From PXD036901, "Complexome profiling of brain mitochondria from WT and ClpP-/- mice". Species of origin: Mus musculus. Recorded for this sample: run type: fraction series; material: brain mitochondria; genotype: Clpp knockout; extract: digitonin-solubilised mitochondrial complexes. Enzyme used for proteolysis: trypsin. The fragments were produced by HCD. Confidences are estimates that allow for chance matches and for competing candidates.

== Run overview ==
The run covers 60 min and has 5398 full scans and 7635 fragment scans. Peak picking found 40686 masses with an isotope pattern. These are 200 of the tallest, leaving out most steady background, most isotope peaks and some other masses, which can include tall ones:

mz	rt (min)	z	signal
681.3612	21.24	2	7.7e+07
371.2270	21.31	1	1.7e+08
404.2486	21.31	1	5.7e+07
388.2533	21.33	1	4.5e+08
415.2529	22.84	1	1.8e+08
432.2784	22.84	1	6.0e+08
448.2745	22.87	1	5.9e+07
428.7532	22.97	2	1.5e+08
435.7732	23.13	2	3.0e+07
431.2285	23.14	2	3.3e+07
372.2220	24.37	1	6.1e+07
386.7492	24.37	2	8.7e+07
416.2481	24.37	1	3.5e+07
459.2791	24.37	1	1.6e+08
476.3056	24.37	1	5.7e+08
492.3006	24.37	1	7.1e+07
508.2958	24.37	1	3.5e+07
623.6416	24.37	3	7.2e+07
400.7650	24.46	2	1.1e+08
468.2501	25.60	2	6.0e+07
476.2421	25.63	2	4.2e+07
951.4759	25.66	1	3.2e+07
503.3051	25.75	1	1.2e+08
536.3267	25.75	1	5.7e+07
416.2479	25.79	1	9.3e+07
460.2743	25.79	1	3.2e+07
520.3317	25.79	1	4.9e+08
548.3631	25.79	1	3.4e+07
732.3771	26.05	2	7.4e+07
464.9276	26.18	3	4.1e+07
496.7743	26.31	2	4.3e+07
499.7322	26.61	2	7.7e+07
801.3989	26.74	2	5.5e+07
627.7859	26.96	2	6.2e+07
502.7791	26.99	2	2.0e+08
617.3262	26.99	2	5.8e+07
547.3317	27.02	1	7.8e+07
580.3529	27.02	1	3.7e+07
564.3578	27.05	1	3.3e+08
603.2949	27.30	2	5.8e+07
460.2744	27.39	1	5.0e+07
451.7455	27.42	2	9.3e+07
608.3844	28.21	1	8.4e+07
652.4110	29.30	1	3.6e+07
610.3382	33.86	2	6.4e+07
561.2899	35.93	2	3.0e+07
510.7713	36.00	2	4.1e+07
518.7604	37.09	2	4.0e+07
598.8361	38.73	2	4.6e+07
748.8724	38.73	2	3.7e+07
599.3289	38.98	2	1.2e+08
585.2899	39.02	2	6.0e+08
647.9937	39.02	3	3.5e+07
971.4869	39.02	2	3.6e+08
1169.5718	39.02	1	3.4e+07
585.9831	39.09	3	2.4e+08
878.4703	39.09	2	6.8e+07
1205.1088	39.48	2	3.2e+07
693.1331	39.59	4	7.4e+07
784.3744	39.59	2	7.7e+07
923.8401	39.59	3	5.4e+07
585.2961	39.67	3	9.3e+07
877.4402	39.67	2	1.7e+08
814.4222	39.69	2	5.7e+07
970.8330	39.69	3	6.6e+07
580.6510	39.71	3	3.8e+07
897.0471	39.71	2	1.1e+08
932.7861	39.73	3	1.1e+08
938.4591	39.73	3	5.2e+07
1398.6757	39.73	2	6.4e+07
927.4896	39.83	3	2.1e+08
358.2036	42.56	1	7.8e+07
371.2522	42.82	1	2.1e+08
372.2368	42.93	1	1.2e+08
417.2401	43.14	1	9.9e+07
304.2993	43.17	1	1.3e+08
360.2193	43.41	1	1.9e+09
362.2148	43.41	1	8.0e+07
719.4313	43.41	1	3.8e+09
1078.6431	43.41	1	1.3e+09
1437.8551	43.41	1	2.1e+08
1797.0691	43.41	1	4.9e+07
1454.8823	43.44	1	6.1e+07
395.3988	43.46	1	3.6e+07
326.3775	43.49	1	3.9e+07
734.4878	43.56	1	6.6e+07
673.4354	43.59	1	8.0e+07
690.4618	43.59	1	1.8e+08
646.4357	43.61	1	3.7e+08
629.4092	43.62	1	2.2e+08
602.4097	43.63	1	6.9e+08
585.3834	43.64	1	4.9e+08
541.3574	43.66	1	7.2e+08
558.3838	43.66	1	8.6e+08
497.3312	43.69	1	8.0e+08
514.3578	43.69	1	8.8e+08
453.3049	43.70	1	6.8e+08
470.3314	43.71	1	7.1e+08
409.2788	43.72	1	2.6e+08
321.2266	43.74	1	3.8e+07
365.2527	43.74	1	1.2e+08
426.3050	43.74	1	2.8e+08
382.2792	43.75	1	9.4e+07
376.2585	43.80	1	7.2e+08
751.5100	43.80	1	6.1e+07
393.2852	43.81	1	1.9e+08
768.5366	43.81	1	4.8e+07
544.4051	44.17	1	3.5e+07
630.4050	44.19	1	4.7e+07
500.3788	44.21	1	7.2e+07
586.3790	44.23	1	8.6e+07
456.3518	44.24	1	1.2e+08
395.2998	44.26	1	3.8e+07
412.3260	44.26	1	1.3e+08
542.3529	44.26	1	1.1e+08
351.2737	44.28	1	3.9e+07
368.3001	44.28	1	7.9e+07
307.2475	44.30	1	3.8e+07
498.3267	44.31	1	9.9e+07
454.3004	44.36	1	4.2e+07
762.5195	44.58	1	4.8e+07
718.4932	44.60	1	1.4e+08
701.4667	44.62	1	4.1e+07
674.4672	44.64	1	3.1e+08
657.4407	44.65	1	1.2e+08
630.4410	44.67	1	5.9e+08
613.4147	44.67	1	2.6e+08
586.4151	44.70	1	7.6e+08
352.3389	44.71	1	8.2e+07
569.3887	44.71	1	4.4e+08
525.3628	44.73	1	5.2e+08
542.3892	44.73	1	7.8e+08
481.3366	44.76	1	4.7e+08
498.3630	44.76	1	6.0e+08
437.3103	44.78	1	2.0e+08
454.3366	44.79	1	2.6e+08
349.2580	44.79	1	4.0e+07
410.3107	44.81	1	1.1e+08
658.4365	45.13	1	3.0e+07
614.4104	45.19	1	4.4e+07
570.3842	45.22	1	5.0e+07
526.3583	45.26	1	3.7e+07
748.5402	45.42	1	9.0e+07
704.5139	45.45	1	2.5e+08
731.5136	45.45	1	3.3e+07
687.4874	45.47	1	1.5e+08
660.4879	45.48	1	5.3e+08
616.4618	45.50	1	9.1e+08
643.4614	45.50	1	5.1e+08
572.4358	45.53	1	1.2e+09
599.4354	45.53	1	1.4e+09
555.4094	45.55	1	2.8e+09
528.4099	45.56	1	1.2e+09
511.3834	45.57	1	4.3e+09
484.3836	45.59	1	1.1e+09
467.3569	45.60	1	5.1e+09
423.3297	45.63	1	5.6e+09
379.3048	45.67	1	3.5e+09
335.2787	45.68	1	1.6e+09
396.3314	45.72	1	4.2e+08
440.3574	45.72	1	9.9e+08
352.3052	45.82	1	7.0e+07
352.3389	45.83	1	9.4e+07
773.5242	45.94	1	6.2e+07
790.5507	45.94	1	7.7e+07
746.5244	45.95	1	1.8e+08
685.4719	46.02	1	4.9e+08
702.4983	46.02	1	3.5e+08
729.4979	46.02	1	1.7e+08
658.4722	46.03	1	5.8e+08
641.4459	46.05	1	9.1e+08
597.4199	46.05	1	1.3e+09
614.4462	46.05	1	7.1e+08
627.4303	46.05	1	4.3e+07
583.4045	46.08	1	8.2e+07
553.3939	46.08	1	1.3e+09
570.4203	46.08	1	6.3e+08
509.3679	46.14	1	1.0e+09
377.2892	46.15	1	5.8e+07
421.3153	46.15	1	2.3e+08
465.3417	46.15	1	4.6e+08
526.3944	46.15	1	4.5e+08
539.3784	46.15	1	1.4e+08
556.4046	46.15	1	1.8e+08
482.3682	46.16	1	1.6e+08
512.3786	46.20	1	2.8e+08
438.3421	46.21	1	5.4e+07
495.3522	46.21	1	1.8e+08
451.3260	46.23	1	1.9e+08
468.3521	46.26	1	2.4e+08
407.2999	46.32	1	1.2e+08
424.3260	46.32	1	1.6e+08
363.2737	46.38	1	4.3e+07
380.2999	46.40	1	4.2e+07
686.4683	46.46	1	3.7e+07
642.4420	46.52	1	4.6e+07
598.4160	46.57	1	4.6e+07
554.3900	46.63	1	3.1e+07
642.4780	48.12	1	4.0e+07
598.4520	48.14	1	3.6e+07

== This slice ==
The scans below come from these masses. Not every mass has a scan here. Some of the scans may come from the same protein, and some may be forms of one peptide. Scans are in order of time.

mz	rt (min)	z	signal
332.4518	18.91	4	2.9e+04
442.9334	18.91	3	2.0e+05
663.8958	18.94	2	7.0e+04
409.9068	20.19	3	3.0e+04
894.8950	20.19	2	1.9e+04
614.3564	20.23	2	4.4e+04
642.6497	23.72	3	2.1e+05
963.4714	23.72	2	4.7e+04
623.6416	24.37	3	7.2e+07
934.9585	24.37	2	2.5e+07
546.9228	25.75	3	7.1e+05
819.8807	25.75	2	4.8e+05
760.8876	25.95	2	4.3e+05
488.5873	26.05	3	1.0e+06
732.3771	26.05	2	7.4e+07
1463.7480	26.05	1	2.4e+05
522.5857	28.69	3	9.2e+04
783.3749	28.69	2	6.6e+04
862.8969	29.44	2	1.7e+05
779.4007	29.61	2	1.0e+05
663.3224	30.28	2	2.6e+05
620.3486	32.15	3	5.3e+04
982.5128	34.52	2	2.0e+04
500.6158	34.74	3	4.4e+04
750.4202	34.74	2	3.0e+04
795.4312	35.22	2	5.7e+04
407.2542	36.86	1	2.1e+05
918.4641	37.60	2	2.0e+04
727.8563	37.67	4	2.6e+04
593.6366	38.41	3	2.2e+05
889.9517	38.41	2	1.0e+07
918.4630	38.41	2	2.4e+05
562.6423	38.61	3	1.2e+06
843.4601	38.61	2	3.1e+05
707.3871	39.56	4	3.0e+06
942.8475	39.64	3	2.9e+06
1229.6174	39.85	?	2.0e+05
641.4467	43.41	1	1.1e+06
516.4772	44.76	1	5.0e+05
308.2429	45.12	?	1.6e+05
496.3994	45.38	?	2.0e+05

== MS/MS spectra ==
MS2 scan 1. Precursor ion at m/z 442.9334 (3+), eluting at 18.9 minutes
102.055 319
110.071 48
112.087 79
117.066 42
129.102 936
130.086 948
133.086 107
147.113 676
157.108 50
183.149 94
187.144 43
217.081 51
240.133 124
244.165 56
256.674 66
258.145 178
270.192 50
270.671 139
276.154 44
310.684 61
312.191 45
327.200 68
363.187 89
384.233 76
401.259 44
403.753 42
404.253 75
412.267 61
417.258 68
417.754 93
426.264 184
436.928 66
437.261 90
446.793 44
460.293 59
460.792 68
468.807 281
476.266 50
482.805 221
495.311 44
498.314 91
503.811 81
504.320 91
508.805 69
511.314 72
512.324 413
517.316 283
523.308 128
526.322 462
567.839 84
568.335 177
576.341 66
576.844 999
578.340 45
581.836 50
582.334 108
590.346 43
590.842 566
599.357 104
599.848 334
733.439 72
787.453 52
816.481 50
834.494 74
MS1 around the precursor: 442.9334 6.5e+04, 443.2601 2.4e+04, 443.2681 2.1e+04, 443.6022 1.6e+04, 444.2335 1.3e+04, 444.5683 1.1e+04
Fragment matches: 147.113 = y1; 276.154 = y2; 363.187 = y3; 476.266 = y4; 787.453 = y7; 270.192 = b2; 384.233 = b3; 270.671 = b4^2; 426.264 = b7^2; 482.805 = b8^2; 526.322 = b9^2; 590.842 = b10^2; 129.102 = y1-H2O; 130.086 = y1-NH3; 258.145 = y2-H2O; 576.844 = y10-H2O^2; 523.308 = b4-NH3; 310.684 = b5-NH3^2; 733.439 = b6-NH3; 834.494 = b7-NH3; 417.258 = b7-H2O^2; 417.754 = b7-NH3^2; 517.316 = b9-H2O^2; 581.836 = b10-H2O^2; 582.334 = b10-NH3^2; 436.928 = p-H2O^3; 437.261 = p-NH3^3; 217.081 = SE internal; 312.191 = PLT internal; 102.055 = Imm-E; 112.087 = Imm-R-NH3
ID: RLNRPLTLSEK
Certainty: 99%
Other possibilities: none in contention
From: Aconitate hydratase, mitochondrial (Aco2, Q99KI0)

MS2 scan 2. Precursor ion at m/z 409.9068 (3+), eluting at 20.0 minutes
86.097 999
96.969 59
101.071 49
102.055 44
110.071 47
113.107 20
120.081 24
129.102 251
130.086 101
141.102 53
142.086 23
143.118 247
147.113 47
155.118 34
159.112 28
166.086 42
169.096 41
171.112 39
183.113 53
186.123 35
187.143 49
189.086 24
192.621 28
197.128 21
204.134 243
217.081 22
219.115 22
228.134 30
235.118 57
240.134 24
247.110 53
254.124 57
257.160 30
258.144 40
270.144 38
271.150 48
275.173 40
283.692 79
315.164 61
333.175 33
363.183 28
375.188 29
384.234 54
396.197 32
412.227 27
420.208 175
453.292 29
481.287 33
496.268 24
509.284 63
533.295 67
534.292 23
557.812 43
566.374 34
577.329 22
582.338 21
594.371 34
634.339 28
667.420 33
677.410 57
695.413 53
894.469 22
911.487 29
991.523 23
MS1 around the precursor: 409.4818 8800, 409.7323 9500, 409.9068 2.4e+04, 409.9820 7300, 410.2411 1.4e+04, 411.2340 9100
Fragment matches: 147.113 = y1; 333.175 = y2; 420.208 = y3; 533.295 = y4; 634.339 = y5; 557.812 = y9^2; 228.134 = b2; 384.234 = b3; 192.621 = b3^2; 481.287 = b4; 594.371 = b5; 695.413 = b6; 129.102 = y1-H2O; 130.086 = y1-NH3; 315.164 = y2-H2O; 258.144 = y4-H2O^2; 677.410 = b6-H2O; 453.292 = a4; 566.374 = a5; 667.420 = a6; 271.150 = NR internal; 86.097 = Imm-L/I
ID: LNRPLTLSE(+57.02)K
Certainty: 75%
Other possibilities: another sequence or form 25%
From: Aconitate hydratase, mitochondrial (Aco2, Q99KI0), if the peptide is right

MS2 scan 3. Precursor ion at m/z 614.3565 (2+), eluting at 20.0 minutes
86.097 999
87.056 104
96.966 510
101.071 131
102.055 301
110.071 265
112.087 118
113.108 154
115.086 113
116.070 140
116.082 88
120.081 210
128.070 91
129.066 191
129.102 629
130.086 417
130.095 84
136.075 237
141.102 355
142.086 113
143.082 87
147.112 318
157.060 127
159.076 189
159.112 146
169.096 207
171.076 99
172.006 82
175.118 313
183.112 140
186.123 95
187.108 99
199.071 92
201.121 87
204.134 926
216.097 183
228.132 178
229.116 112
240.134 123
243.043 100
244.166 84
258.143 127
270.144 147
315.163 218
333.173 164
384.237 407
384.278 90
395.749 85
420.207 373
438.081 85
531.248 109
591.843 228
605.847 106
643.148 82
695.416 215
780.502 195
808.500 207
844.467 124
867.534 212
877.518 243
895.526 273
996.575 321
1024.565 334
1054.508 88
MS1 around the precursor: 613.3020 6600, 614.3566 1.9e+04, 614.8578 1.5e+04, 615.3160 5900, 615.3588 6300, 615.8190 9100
Fragment matches: 204.134 = y1; 333.173 = y2; 420.207 = y3; 844.467 = y7; 228.132 = b2; 384.237 = b3; 695.416 = b6; 808.500 = b7; 895.526 = b8; 1024.565 = b9; 186.123 = y1-H2O; 187.108 = y1-NH3; 315.163 = y2-H2O; 395.749 = b7-H2O^2; 877.518 = b8-H2O; 780.502 = a7; 867.534 = a8; 996.575 = a9; 605.847 = p-NH3^2; 86.097 = Imm-L/I; 87.056 = Imm-N; 102.055 = Imm-E; 112.087 = Imm-R-NH3
ID: LNRPLTLSEK(+57.02)
Certainty: 50%
Other possibilities: LNRPLTLSE(+57.02)K 25%; another sequence or form 25%
The site of the modification is ambiguous.
From: Aconitate hydratase, mitochondrial (Aco2, Q99KI0), if the peptide is right

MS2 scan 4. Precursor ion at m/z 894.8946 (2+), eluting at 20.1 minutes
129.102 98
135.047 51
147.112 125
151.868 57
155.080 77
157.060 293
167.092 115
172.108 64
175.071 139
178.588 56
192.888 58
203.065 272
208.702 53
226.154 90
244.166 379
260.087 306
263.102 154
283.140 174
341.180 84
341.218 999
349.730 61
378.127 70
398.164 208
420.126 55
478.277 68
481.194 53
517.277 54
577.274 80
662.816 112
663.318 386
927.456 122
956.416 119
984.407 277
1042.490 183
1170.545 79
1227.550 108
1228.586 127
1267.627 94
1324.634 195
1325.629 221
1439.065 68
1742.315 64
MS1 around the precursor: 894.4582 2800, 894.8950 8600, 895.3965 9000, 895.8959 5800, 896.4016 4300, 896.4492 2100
Fragment matches: 147.112 = y1; 244.166 = y2; 341.218 = y3; 927.456 = y7; 1042.490 = y8; 1170.545 = y9; 1324.634 = y11; 662.816 = y11^2; 203.065 = b2; 129.102 = y1-H2O; 226.154 = y2-H2O; 577.274 = y9-NH3^2; 175.071 = a2; 155.080 = PG internal; 263.102 = DF internal; 283.140 = PGQ internal; 378.127 = DFD internal; 398.164 = DPGQ internal; 1325.629 = y11 iso1
ID: SDFDPGQDTYQH(+57.02)PPK
Certainty: 25%
Other possibilities: SDFDPGQD(+57.02)TYQHPPK 5%; another sequence or form 70%
The site of the modification is ambiguous.
From: Aconitate hydratase, mitochondrial (Aco2, Q99KI0), if the peptide is right

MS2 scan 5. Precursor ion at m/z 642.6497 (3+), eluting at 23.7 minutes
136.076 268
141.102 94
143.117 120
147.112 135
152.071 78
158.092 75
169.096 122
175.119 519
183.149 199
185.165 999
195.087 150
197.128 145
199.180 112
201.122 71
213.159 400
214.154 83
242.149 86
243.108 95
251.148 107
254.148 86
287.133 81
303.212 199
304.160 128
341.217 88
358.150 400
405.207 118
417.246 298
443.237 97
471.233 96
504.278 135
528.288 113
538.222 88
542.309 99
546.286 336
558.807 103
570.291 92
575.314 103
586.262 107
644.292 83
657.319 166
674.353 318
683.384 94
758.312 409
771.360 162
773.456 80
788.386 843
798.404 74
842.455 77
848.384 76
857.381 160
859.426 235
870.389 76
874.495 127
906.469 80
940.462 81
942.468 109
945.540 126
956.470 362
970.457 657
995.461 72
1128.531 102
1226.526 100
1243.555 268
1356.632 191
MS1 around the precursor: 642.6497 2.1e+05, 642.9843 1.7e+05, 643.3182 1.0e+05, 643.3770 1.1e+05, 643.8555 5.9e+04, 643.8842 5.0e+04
Fragment matches: 175.119 = y1; 304.160 = y2; 417.246 = y3; 546.286 = y4; 674.353 = y5; 788.386 = y6; 859.426 = y7; 956.470 = y8; 1128.531 = y9; 1243.555 = y10; 1356.632 = y11; 857.381 = y14^2; 213.159 = b2; 683.384 = b6; 798.404 = b7; 970.457 = b8; 158.092 = y1-NH3; 287.133 = y2-NH3; 657.319 = y5-NH3; 771.360 = y6-NH3; 1226.526 = y10-NH3; 848.384 = y14-H2O^2; 185.165 = a2; 942.468 = a8; 141.102 = PA-CO internal; 169.096 = PA internal; 195.087 = GH internal; 243.108 = NQ internal; 251.148 = HL internal; 358.150 = YGH internal; 471.233 = YGHL internal; 538.222 = HLDD(+57.02) internal; 136.076 = Imm-Y
ID: IVYGHLDD(+57.02)PANQEIER
Certainty: 85%
Other possibilities: another sequence or form 15%
From: Aconitate hydratase, mitochondrial (Aco2, Q99KI0)

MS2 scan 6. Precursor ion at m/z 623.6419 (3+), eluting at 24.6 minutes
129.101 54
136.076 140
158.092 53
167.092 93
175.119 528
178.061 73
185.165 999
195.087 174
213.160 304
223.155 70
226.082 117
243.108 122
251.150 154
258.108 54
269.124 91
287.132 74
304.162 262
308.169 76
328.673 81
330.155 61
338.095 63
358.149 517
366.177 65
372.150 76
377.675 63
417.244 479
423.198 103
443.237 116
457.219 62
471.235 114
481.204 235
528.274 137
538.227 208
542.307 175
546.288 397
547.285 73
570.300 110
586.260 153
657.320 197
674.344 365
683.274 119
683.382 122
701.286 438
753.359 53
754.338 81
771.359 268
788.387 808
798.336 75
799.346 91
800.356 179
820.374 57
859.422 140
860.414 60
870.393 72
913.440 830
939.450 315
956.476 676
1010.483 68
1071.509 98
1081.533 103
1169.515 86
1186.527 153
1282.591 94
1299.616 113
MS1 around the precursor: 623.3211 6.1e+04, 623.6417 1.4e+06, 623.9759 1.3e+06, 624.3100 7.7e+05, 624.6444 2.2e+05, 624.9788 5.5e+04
Compared with scan 5, the neutral mass is about 57.02 Da lighter. The peaks in common include scan 5's y1, y2, y3, y4, y5, y6, y7 and y8. Shifted by that mass: scan 5's b8 to 913.440, y9 to 1071.509, y10 to 1186.527, y11 to 1299.616.
Fragment matches: 175.119 = y1; 304.162 = y2; 417.244 = y3; 546.288 = y4; 674.344 = y5; 788.387 = y6; 859.422 = y7; 956.476 = y8; 1071.509 = y9; 1186.527 = y10; 1299.616 = y11; 213.160 = b2; 570.300 = b5; 683.382 = b6; 913.440 = b8; 457.219 = b8^2; 1010.483 = b9; 1081.533 = b10; 158.092 = y1-NH3; 287.132 = y2-NH3; 528.274 = y4-H2O; 657.320 = y5-NH3; 328.673 = y5-H2O^2; 771.359 = y6-NH3; 939.450 = y8-NH3; 1169.515 = y10-NH3; 1282.591 = y11-NH3; 820.374 = y14-NH3^2; 185.165 = a2; 542.307 = a5; 167.092 = GH-CO internal; 195.087 = GH internal; 223.155 = HL-CO internal; 243.108 = NQ internal; 251.150 = HL internal; 258.108 = QE internal; 308.169 = GHL internal; 358.149 = YGH internal; 366.177 = HLD internal; 372.150 = NQE internal; 423.198 = GHLD internal; 471.235 = YGHL internal; 481.204 = HLDD internal; 136.076 = Imm-Y
ID: IVYGHLDDPANQEIER
Certainty: 99%
Other possibilities: none in contention
From: Aconitate hydratase, mitochondrial (Aco2, Q99KI0)

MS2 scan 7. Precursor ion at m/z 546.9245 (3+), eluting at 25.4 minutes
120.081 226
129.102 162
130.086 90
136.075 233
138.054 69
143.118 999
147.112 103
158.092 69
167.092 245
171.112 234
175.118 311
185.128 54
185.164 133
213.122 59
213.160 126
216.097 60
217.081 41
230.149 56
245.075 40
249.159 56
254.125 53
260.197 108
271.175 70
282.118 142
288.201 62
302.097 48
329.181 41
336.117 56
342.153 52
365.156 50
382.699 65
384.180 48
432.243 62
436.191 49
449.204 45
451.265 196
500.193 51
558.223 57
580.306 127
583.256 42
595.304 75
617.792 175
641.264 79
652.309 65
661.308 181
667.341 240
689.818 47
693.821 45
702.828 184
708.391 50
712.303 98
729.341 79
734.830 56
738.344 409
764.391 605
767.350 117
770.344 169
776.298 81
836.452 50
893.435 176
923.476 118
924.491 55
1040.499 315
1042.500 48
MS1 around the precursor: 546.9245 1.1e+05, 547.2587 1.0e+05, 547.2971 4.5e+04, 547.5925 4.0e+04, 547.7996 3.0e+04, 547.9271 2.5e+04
Fragment matches: 175.118 = y1; 288.201 = y2; 451.265 = y3; 580.306 = y4; 667.341 = y5; 764.391 = y6; 382.699 = y6^2; 893.435 = y7; 1040.499 = y8; 617.792 = y9^2; 661.308 = y10^2; 734.830 = y11^2; 770.344 = y12^2; 171.112 = b2; 158.092 = y1-NH3; 271.175 = y2-NH3; 652.309 = y10-H2O^2; 702.828 = y11-CH4SO^2; 738.344 = y12-CH4SO^2; 143.118 = a2; 217.081 = SE internal; 254.125 = SH(+57.02)-CO internal; 282.118 = SH(+57.02) internal; 342.153 = H(+57.02)F internal; 500.193 = AM(+15.99)SH(+57.02) internal; 120.081 = Imm-F; 136.075 = Imm-Y
ID: VAM(+15.99)SH(+57.02)FEPSEYIR
Certainty: 90%
Other possibilities: none in contention
From: Aconitate hydratase, mitochondrial (Aco2, Q99KI0)

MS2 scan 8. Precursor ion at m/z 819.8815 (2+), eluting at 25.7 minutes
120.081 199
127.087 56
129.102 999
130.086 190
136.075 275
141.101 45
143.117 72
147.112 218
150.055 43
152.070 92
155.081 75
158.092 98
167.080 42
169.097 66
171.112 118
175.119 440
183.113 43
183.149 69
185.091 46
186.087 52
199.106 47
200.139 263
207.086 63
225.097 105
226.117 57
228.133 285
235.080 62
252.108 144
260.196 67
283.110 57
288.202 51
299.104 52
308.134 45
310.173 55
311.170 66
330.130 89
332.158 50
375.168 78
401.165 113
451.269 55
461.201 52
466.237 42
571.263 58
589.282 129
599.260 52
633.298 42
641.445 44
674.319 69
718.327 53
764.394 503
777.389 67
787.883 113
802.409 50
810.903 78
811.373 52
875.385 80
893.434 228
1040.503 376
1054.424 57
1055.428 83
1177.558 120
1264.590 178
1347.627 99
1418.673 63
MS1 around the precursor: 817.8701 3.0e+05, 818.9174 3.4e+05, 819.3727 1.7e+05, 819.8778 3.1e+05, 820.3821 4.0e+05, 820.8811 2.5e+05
The same neutral mass as scan 7, in a different charge state and at about the same time. A modification may sit on another residue here, which would move the fragments between the two sites. Shared peaks include that scan's y1, y2, y3, y6, y7 and y8.
Fragment matches: 175.119 = y1; 288.202 = y2; 451.269 = y3; 764.394 = y6; 893.434 = y7; 1040.503 = y8; 1177.558 = y9; 589.282 = y9^2; 1264.590 = y10; 228.133 = b2; 375.168 = b3; 599.260 = b5; 875.385 = b7; 158.092 = y1-NH3; 1347.627 = y11-CH4SO; 1418.673 = y12-CH4SO; 311.170 = b3-CH4SO; 129.102 = a1; 200.139 = a2; 571.263 = a5; 787.883 = p-CH4SO^2; 811.373 = p-NH3^2; 167.080 = PS-H2O internal; 185.091 = PS internal; 207.086 = SH-H2O internal; 225.097 = SH internal; 461.201 = FEPS internal; 120.081 = Imm-F; 136.075 = Imm-Y
ID: (+57.02)-VAM(+15.99)SHFEPSEYIR
Certainty: 70%
Other possibilities: another sequence or form 30%
From: Aconitate hydratase, mitochondrial (Aco2, Q99KI0), if the peptide is right

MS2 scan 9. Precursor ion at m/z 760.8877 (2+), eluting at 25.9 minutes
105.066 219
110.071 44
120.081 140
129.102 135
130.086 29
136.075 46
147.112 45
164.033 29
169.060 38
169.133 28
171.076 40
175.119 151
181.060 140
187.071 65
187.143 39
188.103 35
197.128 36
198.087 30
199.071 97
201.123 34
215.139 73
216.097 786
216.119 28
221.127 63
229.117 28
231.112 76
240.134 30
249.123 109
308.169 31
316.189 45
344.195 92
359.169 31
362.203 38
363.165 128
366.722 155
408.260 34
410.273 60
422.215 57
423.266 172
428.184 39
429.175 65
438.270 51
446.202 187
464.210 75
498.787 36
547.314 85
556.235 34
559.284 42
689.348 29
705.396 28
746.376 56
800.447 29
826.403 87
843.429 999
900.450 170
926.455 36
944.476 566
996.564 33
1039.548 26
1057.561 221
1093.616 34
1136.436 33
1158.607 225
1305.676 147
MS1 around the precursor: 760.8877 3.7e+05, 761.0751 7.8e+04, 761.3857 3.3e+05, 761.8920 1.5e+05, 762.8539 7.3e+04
Fragment matches: 175.119 = y1; 689.348 = y5; 746.376 = y6; 843.429 = y7; 422.215 = y7^2; 944.476 = y8; 1057.561 = y9; 1158.607 = y10; 1305.676 = y11; 216.097 = b2; 363.165 = b3; 464.210 = b4; 826.403 = y7-NH3; 1039.548 = y9-H2O; 198.087 = b2-H2O; 199.071 = b2-NH3; 446.202 = b4-H2O; 559.284 = b5-H2O; 188.103 = a2; 187.143 = TI-CO internal; 197.128 = TI-H2O internal; 215.139 = TI internal; 221.127 = FT-CO internal; 231.112 = FT-H2O internal; 249.123 = FT internal; 556.235 = PGSE(+57.02)Q internal; 120.081 = Imm-F
ID: SQFTITPGSE(+57.02)QIR
Certainty: 70%
Other possibilities: another sequence or form 30%
From: Aconitate hydratase, mitochondrial (Aco2, Q99KI0), if the peptide is right

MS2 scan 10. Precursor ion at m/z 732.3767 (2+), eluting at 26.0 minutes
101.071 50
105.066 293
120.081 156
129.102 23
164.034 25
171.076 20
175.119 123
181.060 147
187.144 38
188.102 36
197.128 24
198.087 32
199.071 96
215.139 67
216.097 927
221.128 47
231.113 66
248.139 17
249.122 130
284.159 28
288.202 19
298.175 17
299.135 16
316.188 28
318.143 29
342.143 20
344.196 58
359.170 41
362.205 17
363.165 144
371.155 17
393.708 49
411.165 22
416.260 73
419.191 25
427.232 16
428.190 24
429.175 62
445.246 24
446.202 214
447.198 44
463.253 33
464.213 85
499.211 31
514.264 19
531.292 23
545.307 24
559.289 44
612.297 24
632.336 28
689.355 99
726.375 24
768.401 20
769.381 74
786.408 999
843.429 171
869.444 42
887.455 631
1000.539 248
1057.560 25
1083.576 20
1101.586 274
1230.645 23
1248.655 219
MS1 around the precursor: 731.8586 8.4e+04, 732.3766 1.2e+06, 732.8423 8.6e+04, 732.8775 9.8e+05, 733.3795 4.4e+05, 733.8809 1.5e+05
Fragment matches: 175.119 = y1; 288.202 = y2; 416.260 = y3; 545.307 = y4; 632.336 = y5; 689.355 = y6; 786.408 = y7; 393.708 = y7^2; 887.455 = y8; 1000.539 = y9; 1101.586 = y10; 1248.655 = y11; 216.097 = b2; 363.165 = b3; 464.213 = b4; 768.401 = y7-H2O; 769.381 = y7-NH3; 869.444 = y8-H2O; 1083.576 = y10-H2O; 1230.645 = y11-H2O; 198.087 = b2-H2O; 199.071 = b2-NH3; 446.202 = b4-H2O; 559.289 = b5-H2O; 188.102 = a2; 187.144 = TI-CO internal; 197.128 = TI-H2O internal; 215.139 = TI internal; 221.128 = FT-CO internal; 231.113 = FT-H2O internal; 249.122 = FT internal; 298.175 = TIT-H2O internal; 316.188 = TIT internal; 344.196 = FTI-H2O internal; 362.205 = FTI internal; 371.155 = PGSE internal; 463.253 = FTIT internal; 499.211 = PGSEQ internal; 612.297 = PGSEQI internal; 101.071 = Imm-Q; 120.081 = Imm-F
ID: SQFTITPGSEQIR
Certainty: 99%
Other possibilities: none in contention
From: Aconitate hydratase, mitochondrial (Aco2, Q99KI0)

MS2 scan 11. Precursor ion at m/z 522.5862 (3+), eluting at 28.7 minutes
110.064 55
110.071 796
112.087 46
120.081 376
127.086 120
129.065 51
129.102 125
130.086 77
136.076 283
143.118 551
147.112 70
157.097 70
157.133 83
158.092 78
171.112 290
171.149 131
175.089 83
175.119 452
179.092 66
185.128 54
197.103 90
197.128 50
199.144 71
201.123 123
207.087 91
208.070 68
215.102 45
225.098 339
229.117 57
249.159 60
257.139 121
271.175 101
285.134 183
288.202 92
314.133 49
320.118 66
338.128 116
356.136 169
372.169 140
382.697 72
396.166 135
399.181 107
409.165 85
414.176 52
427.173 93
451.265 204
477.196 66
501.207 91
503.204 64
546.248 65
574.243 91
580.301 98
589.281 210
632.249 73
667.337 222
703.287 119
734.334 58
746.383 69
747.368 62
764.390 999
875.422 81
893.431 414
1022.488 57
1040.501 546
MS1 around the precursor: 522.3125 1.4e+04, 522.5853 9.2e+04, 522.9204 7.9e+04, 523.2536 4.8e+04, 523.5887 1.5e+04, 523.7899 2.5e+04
Compared with scan 7, this peptide measures about 73.01 Da lighter. Shared peaks include that scan's y2, y3, y4, y5, y6, y6^2, y7 and y8.
Fragment matches: 175.119 = y1; 288.202 = y2; 451.265 = y3; 580.301 = y4; 667.337 = y5; 764.390 = y6; 382.697 = y6^2; 893.431 = y7; 1040.501 = y8; 589.281 = y9^2; 171.112 = b2; 158.092 = y1-NH3; 271.175 = y2-NH3; 746.383 = y6-H2O; 747.368 = y6-NH3; 875.422 = y7-H2O; 1022.488 = y8-H2O; 143.118 = a2; 197.103 = SH-CO internal; 207.087 = SH-H2O internal; 225.098 = SH internal; 257.139 = HF-CO internal; 285.134 = HF internal; 314.133 = EPS internal; 338.128 = MSH-H2O internal; 356.136 = MSH internal; 396.166 = HFE-H2O internal; 414.176 = HFE internal; 427.173 = AMSH internal; 477.196 = PSEY internal; 501.207 = SHFE internal; 503.204 = MSHF internal; 110.071 = Imm-H; 112.087 = Imm-R-NH3; 120.081 = Imm-F; 136.076 = Imm-Y
ID: VAMSHFEPSEYIR
Certainty: 99%
Other possibilities: none in contention
From: Aconitate hydratase, mitochondrial (Aco2, Q99KI0)

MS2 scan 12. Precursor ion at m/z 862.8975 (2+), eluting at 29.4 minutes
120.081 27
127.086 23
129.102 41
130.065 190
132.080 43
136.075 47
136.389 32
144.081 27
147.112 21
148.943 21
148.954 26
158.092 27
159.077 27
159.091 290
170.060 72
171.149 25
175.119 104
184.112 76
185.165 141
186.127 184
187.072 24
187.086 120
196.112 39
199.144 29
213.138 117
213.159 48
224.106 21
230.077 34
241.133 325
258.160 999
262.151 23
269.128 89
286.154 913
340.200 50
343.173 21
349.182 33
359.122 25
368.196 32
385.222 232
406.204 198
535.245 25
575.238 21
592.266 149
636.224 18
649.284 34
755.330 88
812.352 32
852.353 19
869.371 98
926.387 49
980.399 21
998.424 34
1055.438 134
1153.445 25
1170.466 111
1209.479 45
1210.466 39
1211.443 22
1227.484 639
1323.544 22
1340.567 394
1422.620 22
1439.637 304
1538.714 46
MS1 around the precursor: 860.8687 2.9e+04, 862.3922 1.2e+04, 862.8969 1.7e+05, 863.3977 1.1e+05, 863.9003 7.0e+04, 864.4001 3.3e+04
Fragment matches: 175.119 = y1; 262.151 = y2; 349.182 = y3; 406.204 = y4; 535.245 = y5; 592.266 = y6; 755.330 = y7; 869.371 = y8; 1055.438 = y9; 1170.466 = y10; 1227.484 = y11; 1340.567 = y12; 1439.637 = y13; 1538.714 = y14; 286.154 = b2; 385.222 = b3; 158.092 = y1-NH3; 575.238 = y6-NH3; 852.353 = y8-NH3; 1153.445 = y10-NH3; 1209.479 = y11-H2O; 1210.466 = y11-NH3; 1323.544 = y12-NH3; 1422.620 = y13-NH3; 258.160 = a2; 159.077 = GE-CO internal; 171.149 = VV-CO internal; 185.165 = VI-CO internal; 187.072 = GE internal; 199.144 = VV internal; 213.159 = VI internal; 359.122 = GDE(+57.02) internal; 136.075 = Imm-Y; 159.091 = Imm-W
ID: WVVIGDE(+57.02)NYGEGSSR
Certainty: 50%
Other possibilities: WVVIGD(+57.02)ENYGEGSSR 25%; another sequence or form 25%
The site of the modification is ambiguous.
From: Aconitate hydratase, mitochondrial (Aco2, Q99KI0), if the peptide is right

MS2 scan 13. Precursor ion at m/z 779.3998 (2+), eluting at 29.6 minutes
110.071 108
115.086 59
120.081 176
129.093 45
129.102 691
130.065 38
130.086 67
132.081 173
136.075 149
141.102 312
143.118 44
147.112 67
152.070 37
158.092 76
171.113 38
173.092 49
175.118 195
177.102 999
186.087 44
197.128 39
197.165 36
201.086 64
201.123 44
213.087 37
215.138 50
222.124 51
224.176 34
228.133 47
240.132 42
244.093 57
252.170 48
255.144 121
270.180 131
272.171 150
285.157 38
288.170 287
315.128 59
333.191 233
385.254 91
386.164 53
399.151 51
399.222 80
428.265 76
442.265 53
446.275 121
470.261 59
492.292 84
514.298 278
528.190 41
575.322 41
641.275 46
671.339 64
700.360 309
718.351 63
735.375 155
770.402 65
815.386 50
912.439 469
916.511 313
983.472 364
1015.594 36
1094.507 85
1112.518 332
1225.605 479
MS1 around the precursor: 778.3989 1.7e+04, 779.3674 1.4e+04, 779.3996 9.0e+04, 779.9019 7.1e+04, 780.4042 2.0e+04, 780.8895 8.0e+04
Fragment matches: 175.118 = y1; 272.171 = y2; 385.254 = y3; 514.298 = y4; 700.360 = y6; 815.386 = y7; 912.439 = y8; 983.472 = y9; 1112.518 = y10; 1225.605 = y11; 333.191 = b2; 446.275 = b3; 575.322 = b4; 158.092 = y1-NH3; 255.144 = y2-NH3; 1094.507 = y10-H2O; 428.265 = b3-H2O; 177.102 = a1; 173.092 = EA-CO internal; 201.086 = EA internal; 213.087 = PD internal; 399.151 = PDAD internal; 442.265 = KLEA internal; 528.190 = PDADE internal; 641.275 = PDADEL internal; 120.081 = Imm-F
ID: (+57.02)-FKLEAPDADELPR
Certainty: 60%
Other possibilities: FK(+57.02)LEAPDADELPR 15%; another sequence or form 25%
The site of the modification is ambiguous.
From: Aconitate hydratase, mitochondrial (Aco2, Q99KI0), if the peptide is right

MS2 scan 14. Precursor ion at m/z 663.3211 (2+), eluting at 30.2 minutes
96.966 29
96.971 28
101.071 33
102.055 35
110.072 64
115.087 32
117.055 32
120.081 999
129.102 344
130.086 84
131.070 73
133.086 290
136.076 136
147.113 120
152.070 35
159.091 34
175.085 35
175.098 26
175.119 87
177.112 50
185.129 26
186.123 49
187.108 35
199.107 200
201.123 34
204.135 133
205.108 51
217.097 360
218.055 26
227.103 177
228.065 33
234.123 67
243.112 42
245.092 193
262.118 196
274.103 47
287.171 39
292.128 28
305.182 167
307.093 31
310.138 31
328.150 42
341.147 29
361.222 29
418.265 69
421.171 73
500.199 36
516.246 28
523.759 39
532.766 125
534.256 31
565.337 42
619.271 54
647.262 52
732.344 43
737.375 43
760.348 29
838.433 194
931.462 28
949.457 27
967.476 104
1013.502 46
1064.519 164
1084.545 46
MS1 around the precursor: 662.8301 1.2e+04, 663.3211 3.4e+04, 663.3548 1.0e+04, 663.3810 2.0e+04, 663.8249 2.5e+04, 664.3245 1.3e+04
Fragment matches: 147.113 = y1; 204.135 = y2; 305.182 = y3; 418.265 = y4; 565.337 = y5; 737.375 = y6; 838.433 = y7; 967.476 = y8; 1064.519 = y9; 532.766 = y9^2; 262.118 = b2; 129.102 = y1-H2O; 130.086 = y1-NH3; 186.123 = y2-H2O; 187.108 = y2-NH3; 287.171 = y3-H2O; 949.457 = y8-H2O; 523.759 = y9-H2O^2; 245.092 = b2-NH3; 234.123 = a2; 199.107 = PE-CO internal; 227.103 = PE internal; 274.103 = TD(+57.02) internal; 310.138 = PET-H2O internal; 328.150 = PET internal; 341.147 = NPE internal; 421.171 = TD(+57.02)F internal; 500.199 = PETD(+57.02) internal; 534.256 = TD(+57.02)FL internal; 647.262 = PETD(+57.02)F internal; 760.348 = PETD(+57.02)FL internal; 102.055 = Imm-E; 120.081 = Imm-F
ID: FNPETD(+57.02)FLTGK
Certainty: 90%
Other possibilities: none in contention
From: Aconitate hydratase, mitochondrial (Aco2, Q99KI0)

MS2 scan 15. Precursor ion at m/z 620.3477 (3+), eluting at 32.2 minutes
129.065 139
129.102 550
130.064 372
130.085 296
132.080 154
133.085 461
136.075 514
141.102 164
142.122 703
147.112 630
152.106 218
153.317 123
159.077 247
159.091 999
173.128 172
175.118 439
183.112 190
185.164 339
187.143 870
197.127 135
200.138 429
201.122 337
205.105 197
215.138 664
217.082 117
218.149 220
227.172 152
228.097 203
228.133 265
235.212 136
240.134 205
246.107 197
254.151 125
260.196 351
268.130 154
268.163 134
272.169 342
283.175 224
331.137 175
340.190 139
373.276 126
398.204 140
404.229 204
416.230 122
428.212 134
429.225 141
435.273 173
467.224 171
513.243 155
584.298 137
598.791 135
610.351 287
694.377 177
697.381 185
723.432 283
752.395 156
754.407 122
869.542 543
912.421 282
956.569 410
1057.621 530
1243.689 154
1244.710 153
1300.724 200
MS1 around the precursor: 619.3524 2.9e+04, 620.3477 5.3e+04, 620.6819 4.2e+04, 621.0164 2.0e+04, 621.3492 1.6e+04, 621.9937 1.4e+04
Fragment matches: 147.112 = y1; 260.196 = y2; 373.276 = y3; 187.143 = y3^2; 869.542 = y7; 435.273 = y7^2; 956.569 = y8; 1057.621 = y9; 1243.689 = y10; 1300.724 = y11; 694.377 = y12^2; 215.138 = b2; 129.102 = y1-H2O; 130.085 = y1-NH3; 197.127 = b2-H2O; 254.151 = b3-H2O; 228.097 = TGS-H2O internal; 246.107 = TGS internal; 331.137 = SGW internal; 398.204 = PK(+57.02)D internal; 610.351 = PK(+57.02)DVI internal; 723.432 = PK(+57.02)DVIL internal; 159.091 = Imm-W
ID: LTGSLSGWTSPK(+57.02)DVILK
Certainty: 35%
Other possibilities: LTGSLSGWTSPKD(+57.02)VILK 35%; another sequence or form 30%
The site of the modification is ambiguous.
From: Aconitate hydratase, mitochondrial (Aco2, Q99KI0), if the peptide is right

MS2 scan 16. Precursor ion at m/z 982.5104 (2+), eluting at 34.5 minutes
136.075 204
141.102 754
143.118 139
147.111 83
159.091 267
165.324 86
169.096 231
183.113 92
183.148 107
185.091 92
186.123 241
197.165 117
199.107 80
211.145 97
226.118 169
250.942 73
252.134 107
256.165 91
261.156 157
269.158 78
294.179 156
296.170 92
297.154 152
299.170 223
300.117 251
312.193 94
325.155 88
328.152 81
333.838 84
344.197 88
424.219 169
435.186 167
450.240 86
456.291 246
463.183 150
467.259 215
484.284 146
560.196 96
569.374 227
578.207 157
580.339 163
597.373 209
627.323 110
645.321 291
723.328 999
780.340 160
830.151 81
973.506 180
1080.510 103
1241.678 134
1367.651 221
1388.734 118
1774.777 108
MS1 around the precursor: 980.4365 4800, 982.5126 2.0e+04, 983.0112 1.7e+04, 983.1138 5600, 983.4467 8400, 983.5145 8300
Fragment matches: 147.111 = y1; 261.156 = y2; 424.219 = y3; 723.328 = y6; 1367.651 = y12; 186.123 = b1; 484.284 = b4; 597.373 = b5; 1241.678 = b11; 296.170 = b2-H2O; 297.154 = b2-NH3; 467.259 = b4-NH3; 580.339 = b5-NH3; 456.291 = a4; 569.374 = a5; 973.506 = p-H2O^2; 294.179 = PLT-H2O internal; 299.170 = QGL internal; 300.117 = DPS internal; 312.193 = PLT internal; 435.186 = TFAD internal; 463.183 = PSDY internal; 645.321 = PLTFAD internal; 136.075 = Imm-Y
ID: (+57.02)-KQGLLPLTFADPSDYNK
Certainty: 30%
Other possibilities: K(+57.02)QGLLPLTFADPSDYNK 10%; another sequence or form 60%
The site of the modification is ambiguous.
From: Aconitate hydratase, mitochondrial (Aco2, Q99KI0), if the peptide is right

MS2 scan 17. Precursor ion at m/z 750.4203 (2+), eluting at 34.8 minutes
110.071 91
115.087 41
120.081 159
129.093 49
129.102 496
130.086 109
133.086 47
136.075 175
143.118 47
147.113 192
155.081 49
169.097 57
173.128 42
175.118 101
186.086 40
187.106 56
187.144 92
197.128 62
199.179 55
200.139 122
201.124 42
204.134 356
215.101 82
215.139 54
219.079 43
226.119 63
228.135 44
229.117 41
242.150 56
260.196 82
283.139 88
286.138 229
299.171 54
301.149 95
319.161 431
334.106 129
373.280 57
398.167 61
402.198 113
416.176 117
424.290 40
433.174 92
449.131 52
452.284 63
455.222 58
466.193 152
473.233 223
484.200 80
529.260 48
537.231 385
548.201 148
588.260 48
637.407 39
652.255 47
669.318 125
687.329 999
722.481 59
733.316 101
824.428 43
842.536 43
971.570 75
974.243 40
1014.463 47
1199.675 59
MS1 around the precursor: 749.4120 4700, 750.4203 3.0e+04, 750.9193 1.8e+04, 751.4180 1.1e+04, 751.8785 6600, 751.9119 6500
Fragment matches: 147.113 = y1; 260.196 = y2; 373.280 = y3; 842.536 = y7; 971.570 = y8; 1199.675 = y10; 301.149 = b3; 416.176 = b4; 529.260 = b5; 1014.463 = b9; 129.102 = y1-H2O; 130.086 = y1-NH3; 283.139 = b3-H2O; 398.167 = b4-H2O
ID: DGKDLEDLQILIK
Certainty: 90%
Other possibilities: none in contention
From: Aconitate hydratase, mitochondrial (Aco2, Q99KI0)

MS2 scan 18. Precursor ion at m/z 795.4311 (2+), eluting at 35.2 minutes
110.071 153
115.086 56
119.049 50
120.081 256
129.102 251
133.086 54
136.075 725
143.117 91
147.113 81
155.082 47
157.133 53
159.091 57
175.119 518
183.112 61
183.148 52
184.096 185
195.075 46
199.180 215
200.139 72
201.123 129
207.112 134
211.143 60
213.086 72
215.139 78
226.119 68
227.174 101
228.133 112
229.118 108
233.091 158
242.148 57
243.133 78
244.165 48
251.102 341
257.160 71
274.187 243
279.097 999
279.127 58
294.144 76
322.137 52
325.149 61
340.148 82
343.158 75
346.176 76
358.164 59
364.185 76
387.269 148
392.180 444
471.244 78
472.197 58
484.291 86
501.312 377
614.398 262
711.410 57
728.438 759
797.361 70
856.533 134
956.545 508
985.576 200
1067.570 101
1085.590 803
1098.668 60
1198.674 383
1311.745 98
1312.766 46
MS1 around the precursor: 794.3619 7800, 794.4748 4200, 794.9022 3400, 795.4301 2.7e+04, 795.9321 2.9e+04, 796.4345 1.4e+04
Fragment matches: 175.119 = y1; 274.187 = y2; 387.269 = y3; 501.312 = y4; 614.398 = y5; 728.438 = y6; 956.545 = y7; 1085.590 = y8; 1198.674 = y9; 279.097 = b2; 392.180 = b3; 257.160 = y2-NH3; 484.291 = y4-NH3; 711.410 = y6-NH3; 251.102 = a2; 364.185 = a3; 199.180 = LL-CO internal; 200.139 = NI-CO internal; 201.123 = DL-CO internal; 215.139 = LE-CO internal; 227.174 = LL internal; 228.133 = NI internal; 229.118 = DL internal; 243.133 = LE internal; 343.158 = K(+100.02)N internal; 471.244 = LEK(+100.02) internal; 136.075 = Imm-Y
ID: YDLLEK(+100.02)NINIVR
Certainty: 90%
Other possibilities: none in contention
From: Aconitate hydratase, mitochondrial (Aco2, Q99KI0)

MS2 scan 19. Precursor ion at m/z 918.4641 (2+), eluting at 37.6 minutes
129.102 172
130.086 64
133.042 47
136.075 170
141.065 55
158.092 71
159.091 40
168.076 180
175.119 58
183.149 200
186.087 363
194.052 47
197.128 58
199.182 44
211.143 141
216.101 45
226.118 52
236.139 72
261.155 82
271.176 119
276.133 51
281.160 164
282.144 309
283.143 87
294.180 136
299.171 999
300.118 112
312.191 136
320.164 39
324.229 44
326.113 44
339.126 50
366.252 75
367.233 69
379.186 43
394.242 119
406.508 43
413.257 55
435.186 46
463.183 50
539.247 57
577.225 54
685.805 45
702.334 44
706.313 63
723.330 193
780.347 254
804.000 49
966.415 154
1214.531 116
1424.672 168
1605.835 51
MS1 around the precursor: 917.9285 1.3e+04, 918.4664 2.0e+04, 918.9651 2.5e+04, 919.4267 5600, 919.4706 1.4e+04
Fragment matches: 261.155 = y2; 539.247 = y4; 723.330 = y6; 966.415 = y8; 1214.531 = y10; 1424.672 = y12; 186.087 = b2; 299.171 = b3; 129.102 = y1-H2O; 130.086 = y1-NH3; 168.076 = b2-H2O; 281.160 = b3-H2O; 282.144 = b3-NH3; 394.242 = b4-H2O; 158.092 = a2; 271.176 = a3; 183.149 = LP-CO internal; 211.143 = LP internal; 294.180 = PLT-H2O internal; 300.118 = PSD internal; 312.191 = PLT internal; 324.229 = LLP internal; 463.183 = PSDY internal; 577.225 = PSDYN internal; 136.075 = Imm-Y
ID: QGLLPLTFAD(+57.02)PSDYNK
Certainty: 70%
Other possibilities: another sequence or form 30%
From: Aconitate hydratase, mitochondrial (Aco2, Q99KI0), if the peptide is right

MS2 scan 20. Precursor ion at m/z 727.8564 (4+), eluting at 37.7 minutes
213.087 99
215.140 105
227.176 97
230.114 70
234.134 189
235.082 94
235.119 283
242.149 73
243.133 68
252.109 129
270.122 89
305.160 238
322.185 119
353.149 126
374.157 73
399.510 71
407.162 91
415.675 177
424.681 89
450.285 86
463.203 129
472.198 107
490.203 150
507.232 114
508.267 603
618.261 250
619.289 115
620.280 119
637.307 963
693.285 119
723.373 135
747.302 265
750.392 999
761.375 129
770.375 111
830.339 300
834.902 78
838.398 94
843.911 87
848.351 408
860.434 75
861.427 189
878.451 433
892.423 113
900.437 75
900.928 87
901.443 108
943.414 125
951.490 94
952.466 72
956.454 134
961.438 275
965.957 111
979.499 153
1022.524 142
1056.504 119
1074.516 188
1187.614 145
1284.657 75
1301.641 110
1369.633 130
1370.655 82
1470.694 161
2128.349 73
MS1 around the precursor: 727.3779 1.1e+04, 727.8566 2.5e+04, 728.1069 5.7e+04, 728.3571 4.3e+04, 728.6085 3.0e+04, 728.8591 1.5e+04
Fragment matches: nothing assigned
ID: unknown

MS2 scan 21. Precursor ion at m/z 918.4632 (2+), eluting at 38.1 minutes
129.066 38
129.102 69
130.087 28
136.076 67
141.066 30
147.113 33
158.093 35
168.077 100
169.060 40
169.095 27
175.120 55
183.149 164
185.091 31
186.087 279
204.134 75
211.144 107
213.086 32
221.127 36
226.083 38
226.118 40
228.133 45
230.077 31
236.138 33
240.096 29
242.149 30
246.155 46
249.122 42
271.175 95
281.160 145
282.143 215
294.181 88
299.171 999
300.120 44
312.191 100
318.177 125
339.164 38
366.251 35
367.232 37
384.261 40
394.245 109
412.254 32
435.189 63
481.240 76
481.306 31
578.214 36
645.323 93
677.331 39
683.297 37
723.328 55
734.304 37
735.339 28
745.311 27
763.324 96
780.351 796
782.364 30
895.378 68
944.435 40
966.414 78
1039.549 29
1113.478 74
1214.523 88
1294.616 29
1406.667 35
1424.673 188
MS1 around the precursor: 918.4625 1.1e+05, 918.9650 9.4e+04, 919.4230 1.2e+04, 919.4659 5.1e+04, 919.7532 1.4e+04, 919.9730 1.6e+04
Fragment matches: nothing assigned
ID: unidentified

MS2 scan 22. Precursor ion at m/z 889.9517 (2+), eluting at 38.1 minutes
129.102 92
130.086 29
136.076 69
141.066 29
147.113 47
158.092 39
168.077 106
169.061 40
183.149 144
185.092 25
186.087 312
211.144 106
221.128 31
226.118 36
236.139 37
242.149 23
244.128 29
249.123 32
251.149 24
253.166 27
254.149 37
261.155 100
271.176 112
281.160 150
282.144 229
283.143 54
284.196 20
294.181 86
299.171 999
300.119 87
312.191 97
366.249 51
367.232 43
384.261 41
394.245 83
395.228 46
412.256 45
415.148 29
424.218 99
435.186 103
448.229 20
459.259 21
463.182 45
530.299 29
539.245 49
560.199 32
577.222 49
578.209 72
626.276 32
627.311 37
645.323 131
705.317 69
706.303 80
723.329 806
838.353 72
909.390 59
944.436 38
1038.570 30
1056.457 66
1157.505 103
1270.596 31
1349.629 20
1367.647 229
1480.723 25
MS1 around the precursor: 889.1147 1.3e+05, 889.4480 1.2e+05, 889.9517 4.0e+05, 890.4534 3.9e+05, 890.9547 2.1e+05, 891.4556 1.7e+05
Fragment matches: 147.113 = y1; 261.155 = y2; 424.218 = y3; 539.245 = y4; 626.276 = y5; 723.329 = y6; 838.353 = y7; 909.390 = y8; 1056.457 = y9; 1157.505 = y10; 1270.596 = y11; 1367.647 = y12; 1480.723 = y13; 186.087 = b2; 299.171 = b3; 412.256 = b4; 129.102 = y1-H2O; 130.086 = y1-NH3; 244.128 = y2-NH3; 705.317 = y6-H2O; 706.303 = y6-NH3; 1349.629 = y12-H2O; 168.077 = b2-H2O; 169.061 = b2-NH3; 281.160 = b3-H2O; 282.144 = b3-NH3; 394.245 = b4-H2O; 395.228 = b4-NH3; 1038.570 = b10-H2O; 158.092 = a2; 271.176 = a3; 384.261 = a4; 183.149 = LP-CO internal; 185.092 = PS internal; 211.144 = LP internal; 221.128 = TF-CO internal; 249.123 = TF internal; 284.196 = GLL internal; 294.181 = PLT-H2O internal; 300.119 = DPS internal; 312.191 = PLT internal; 415.148 = DPSD internal; 435.186 = TFAD internal; 459.259 = PLTF internal; 463.182 = PSDY internal; 530.299 = PLTFA internal; 577.222 = PSDYN internal; 645.323 = PLTFAD internal; 136.076 = Imm-Y
ID: QGLLPLTFADPSDYNK
Certainty: 99%
Other possibilities: none in contention
From: Aconitate hydratase, mitochondrial (Aco2, Q99KI0)

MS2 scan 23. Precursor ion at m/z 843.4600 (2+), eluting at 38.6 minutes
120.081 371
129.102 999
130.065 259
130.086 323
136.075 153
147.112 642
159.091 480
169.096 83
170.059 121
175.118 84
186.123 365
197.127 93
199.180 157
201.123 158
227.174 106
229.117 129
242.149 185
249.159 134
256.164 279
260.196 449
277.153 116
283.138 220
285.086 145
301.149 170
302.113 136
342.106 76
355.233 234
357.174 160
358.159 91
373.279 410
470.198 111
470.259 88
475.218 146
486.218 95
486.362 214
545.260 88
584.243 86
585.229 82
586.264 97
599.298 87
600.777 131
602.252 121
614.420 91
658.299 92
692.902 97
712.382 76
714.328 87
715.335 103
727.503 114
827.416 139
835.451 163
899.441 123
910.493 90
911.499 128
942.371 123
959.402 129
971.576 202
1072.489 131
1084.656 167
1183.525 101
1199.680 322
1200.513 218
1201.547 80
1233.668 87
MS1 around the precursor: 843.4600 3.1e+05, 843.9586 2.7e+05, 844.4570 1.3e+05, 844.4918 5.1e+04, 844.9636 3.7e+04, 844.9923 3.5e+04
Relative to scan 17, the neutral mass is about 186.08 Da heavier. Shared peaks include that scan's y1, y2, y3, y8 and y10. Shifted by that mass: scan 17's b4 to 602.252 (b5 here), b5 to 715.335 (b6 here).
Fragment matches: 147.112 = y1; 260.196 = y2; 373.279 = y3; 486.362 = y4; 614.420 = y5; 727.503 = y6; 971.576 = y8; 1084.656 = y9; 1199.680 = y10; 692.902 = y12^2; 302.113 = b2; 602.252 = b5; 715.335 = b6; 959.402 = b8; 1072.489 = b9; 600.777 = b10^2; 129.102 = y1-H2O; 130.086 = y1-NH3; 470.198 = b4-NH3; 584.243 = b5-H2O; 585.229 = b5-NH3; 942.371 = b8-NH3; 1183.525 = b10-NH3; 186.123 = GK internal; 199.180 = IL-CO internal; 201.123 = DL-CO internal; 227.174 = IL internal; 229.117 = DL internal; 242.149 = LQ internal; 301.149 = DGK internal; 357.174 = DLQ internal; 358.159 = DLE internal; 470.259 = DLQI internal; 486.218 = EDLQ internal; 159.091 = Imm-W
ID: WDGKDLEDLQILIK
Certainty: 99%
Other possibilities: none in contention
From: Aconitate hydratase, mitochondrial (Aco2, Q99KI0)
Probably mixed in: AAIVVGVELPVYDITK [z=2] - 256.164 = b3; 355.233 = b4; 835.451 = y7; 1233.668 = y11

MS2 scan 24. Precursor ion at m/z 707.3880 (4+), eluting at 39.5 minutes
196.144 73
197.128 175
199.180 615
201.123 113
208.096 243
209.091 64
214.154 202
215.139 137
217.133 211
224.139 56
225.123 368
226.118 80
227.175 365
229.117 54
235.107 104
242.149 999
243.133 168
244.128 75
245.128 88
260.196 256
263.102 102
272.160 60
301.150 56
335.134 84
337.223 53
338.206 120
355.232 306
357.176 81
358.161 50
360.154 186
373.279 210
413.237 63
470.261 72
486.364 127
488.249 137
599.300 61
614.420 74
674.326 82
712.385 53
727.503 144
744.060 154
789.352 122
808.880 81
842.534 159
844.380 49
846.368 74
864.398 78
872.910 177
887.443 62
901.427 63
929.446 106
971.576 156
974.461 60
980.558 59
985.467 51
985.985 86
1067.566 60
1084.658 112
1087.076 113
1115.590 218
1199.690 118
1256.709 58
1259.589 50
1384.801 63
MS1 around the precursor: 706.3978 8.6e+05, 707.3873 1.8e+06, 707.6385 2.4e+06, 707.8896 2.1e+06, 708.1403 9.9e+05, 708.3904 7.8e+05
Fragment matches: 260.196 = y2; 373.279 = y3; 486.364 = y4; 614.420 = y5; 727.503 = y6; 842.534 = y7; 971.576 = y8; 1084.658 = y9; 1199.690 = y10; 1384.801 = y12; 1115.590 = y18^2; 744.060 = y18^3; 242.149 = b2; 355.232 = b3; 224.139 = b2-H2O; 225.123 = b2-NH3; 337.223 = b3-H2O; 338.206 = b3-NH3; 1067.566 = b9-NH3; 214.154 = a2; 199.180 = LL-CO internal; 201.123 = DL-CO internal; 215.139 = LE-CO internal; 217.133 = PF-CO internal; 227.175 = LL internal; 229.117 = DL internal; 235.107 = FD-CO internal; 243.133 = LE internal; 244.128 = DK internal; 245.128 = PF internal; 263.102 = FD internal; 301.150 = GKD internal; 357.176 = DLQ internal; 358.161 = DLE internal; 360.154 = PFD internal; 470.261 = DLQI internal; 488.249 = PFDK internal; 674.326 = PFDKW internal
ID: LQLLEPFDKWD(+57.02)GKDLEDLQILIK
Certainty: 15%
Other possibilities: LQLLEPFDK(+57.02)WDGKDLEDLQILIK 15%; LQLLEPFD(+57.02)KWDGKDLEDLQILIK 15%; LQLLEPFDKWDGKD(+57.02)LEDLQILIK 10%; another sequence or form 45%
The site of the modification is ambiguous.
From: Aconitate hydratase, mitochondrial (Aco2, Q99KI0), if the peptide is right

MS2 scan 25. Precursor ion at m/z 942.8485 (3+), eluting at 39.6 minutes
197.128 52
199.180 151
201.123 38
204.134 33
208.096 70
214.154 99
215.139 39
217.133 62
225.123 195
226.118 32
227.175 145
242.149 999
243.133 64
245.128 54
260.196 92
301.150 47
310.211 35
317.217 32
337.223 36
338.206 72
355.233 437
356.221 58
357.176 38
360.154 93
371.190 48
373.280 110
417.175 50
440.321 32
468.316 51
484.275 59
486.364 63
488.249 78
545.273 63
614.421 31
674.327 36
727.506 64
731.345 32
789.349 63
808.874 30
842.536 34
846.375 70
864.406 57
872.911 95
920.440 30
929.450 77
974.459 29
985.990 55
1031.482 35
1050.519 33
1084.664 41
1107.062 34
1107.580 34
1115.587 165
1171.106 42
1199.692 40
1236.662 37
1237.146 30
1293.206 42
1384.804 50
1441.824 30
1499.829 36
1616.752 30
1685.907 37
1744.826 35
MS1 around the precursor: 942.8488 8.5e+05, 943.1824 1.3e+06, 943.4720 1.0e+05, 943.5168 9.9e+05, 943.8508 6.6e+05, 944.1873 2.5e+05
Fragment matches: 260.196 = y2; 373.280 = y3; 486.364 = y4; 614.421 = y5; 727.506 = y6; 842.536 = y7; 1084.664 = y9; 1199.692 = y10; 1384.804 = y12; 1499.829 = y13; 1685.907 = y14; 1115.587 = y18^2; 1236.662 = y20^2; 1293.206 = y21^2; 242.149 = b2; 355.233 = b3; 468.316 = b4; 1050.519 = b17^2; 1107.062 = b18^2; 225.123 = b2-NH3; 337.223 = b3-H2O; 338.206 = b3-NH3; 214.154 = a2; 440.321 = a4; 199.180 = LL-CO internal; 215.139 = LE-CO internal; 217.133 = PF-CO internal; 227.175 = LL internal; 243.133 = LE internal; 245.128 = PF internal; 301.150 = DK(+57.02) internal; 357.176 = DLQ internal; 360.154 = PFD internal; 484.275 = QLLE internal; 545.273 = PFDK(+57.02) internal; 731.345 = PFDK(+57.02)W internal; 846.375 = PFDK(+57.02)WD internal
ID: LQLLEPFDK(+57.02)WDGKDLEDLQILIK
Certainty: 35%
Other possibilities: LQLLEPFD(+57.02)KWDGKDLEDLQILIK 35%; another sequence or form 30%
The site of the modification is ambiguous.
From: Aconitate hydratase, mitochondrial (Aco2, Q99KI0), if the peptide is right

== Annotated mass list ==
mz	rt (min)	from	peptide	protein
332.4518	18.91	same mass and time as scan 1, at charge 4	RLNRPLTLSEK	Aco2
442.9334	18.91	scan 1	RLNRPLTLSEK	Aco2
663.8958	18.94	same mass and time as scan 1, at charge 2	RLNRPLTLSEK	Aco2
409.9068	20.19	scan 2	LNRPLTLSE(+57.02)K (uncertain)	Aco2, if the peptide is right
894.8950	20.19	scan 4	SDFDPGQDTYQH(+57.02)PPK (only a guess)	Aco2, if the peptide is right
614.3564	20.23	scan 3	LNRPLTLSEK(+57.02) (uncertain)	Aco2, if the peptide is right
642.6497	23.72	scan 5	IVYGHLDD(+57.02)PANQEIER	Aco2
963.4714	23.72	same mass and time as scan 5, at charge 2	IVYGHLDD(+57.02)PANQEIER	Aco2
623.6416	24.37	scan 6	IVYGHLDDPANQEIER	Aco2
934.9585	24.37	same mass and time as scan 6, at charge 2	IVYGHLDDPANQEIER	Aco2
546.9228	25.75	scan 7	VAM(+15.99)SH(+57.02)FEPSEYIR	Aco2
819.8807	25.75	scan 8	(+57.02)-VAM(+15.99)SHFEPSEYIR (uncertain)	Aco2, if the peptide is right
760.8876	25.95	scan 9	SQFTITPGSE(+57.02)QIR (uncertain)	Aco2, if the peptide is right
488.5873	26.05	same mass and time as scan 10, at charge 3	SQFTITPGSEQIR	Aco2
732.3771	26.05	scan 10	SQFTITPGSEQIR	Aco2
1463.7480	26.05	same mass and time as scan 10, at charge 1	SQFTITPGSEQIR	Aco2
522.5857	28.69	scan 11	VAMSHFEPSEYIR	Aco2
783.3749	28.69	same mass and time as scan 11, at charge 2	VAMSHFEPSEYIR	Aco2
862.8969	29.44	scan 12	WVVIGDE(+57.02)NYGEGSSR (only a guess)	Aco2, if the peptide is right
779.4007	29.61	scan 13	(+57.02)-FKLEAPDADELPR (uncertain)	Aco2, if the peptide is right
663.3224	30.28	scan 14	FNPETD(+57.02)FLTGK	Aco2
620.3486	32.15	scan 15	LTGSLSGWTSPK(+57.02)DVILK (only a guess)	Aco2, if the peptide is right
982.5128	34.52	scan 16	(+57.02)-KQGLLPLTFADPSDYNK (only a guess)	Aco2, if the peptide is right
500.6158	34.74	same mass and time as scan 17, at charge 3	DGKDLEDLQILIK	Aco2
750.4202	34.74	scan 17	DGKDLEDLQILIK	Aco2
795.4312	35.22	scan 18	YDLLEK(+100.02)NINIVR	Aco2
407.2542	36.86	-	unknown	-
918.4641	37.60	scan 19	QGLLPLTFAD(+57.02)PSDYNK (uncertain)	Aco2, if the peptide is right
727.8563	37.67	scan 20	unknown	-
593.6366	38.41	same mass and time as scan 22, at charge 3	QGLLPLTFADPSDYNK	Aco2
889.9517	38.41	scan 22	QGLLPLTFADPSDYNK	Aco2
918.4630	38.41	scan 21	unknown	-
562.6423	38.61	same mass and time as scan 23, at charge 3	WDGKDLEDLQILIK	Aco2
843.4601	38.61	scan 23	WDGKDLEDLQILIK	Aco2
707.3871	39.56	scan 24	LQLLEPFDKWD(+57.02)GKDLEDLQILIK (only a guess)	Aco2, if the peptide is right
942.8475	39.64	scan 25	LQLLEPFDK(+57.02)WDGKDLEDLQILIK (only a guess)	Aco2, if the peptide is right
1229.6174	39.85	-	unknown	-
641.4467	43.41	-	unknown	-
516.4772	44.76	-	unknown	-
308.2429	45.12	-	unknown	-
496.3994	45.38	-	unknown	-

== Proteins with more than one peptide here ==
- Scans 1, 5, 6, 7, 10, 11, 14, 17, 18, 22 and 23: 9 peptides of Aconitate hydratase, mitochondrial (Aco2, Q99KI0). These scans cover residues 32-56, 58-84, 412-424, 507-517, 574-587 and 702-717 of its 780 residues. Scans 2, 3, 4, 8, 9, 12, 13, 15, 16, 19, 24 and 25 may belong here too.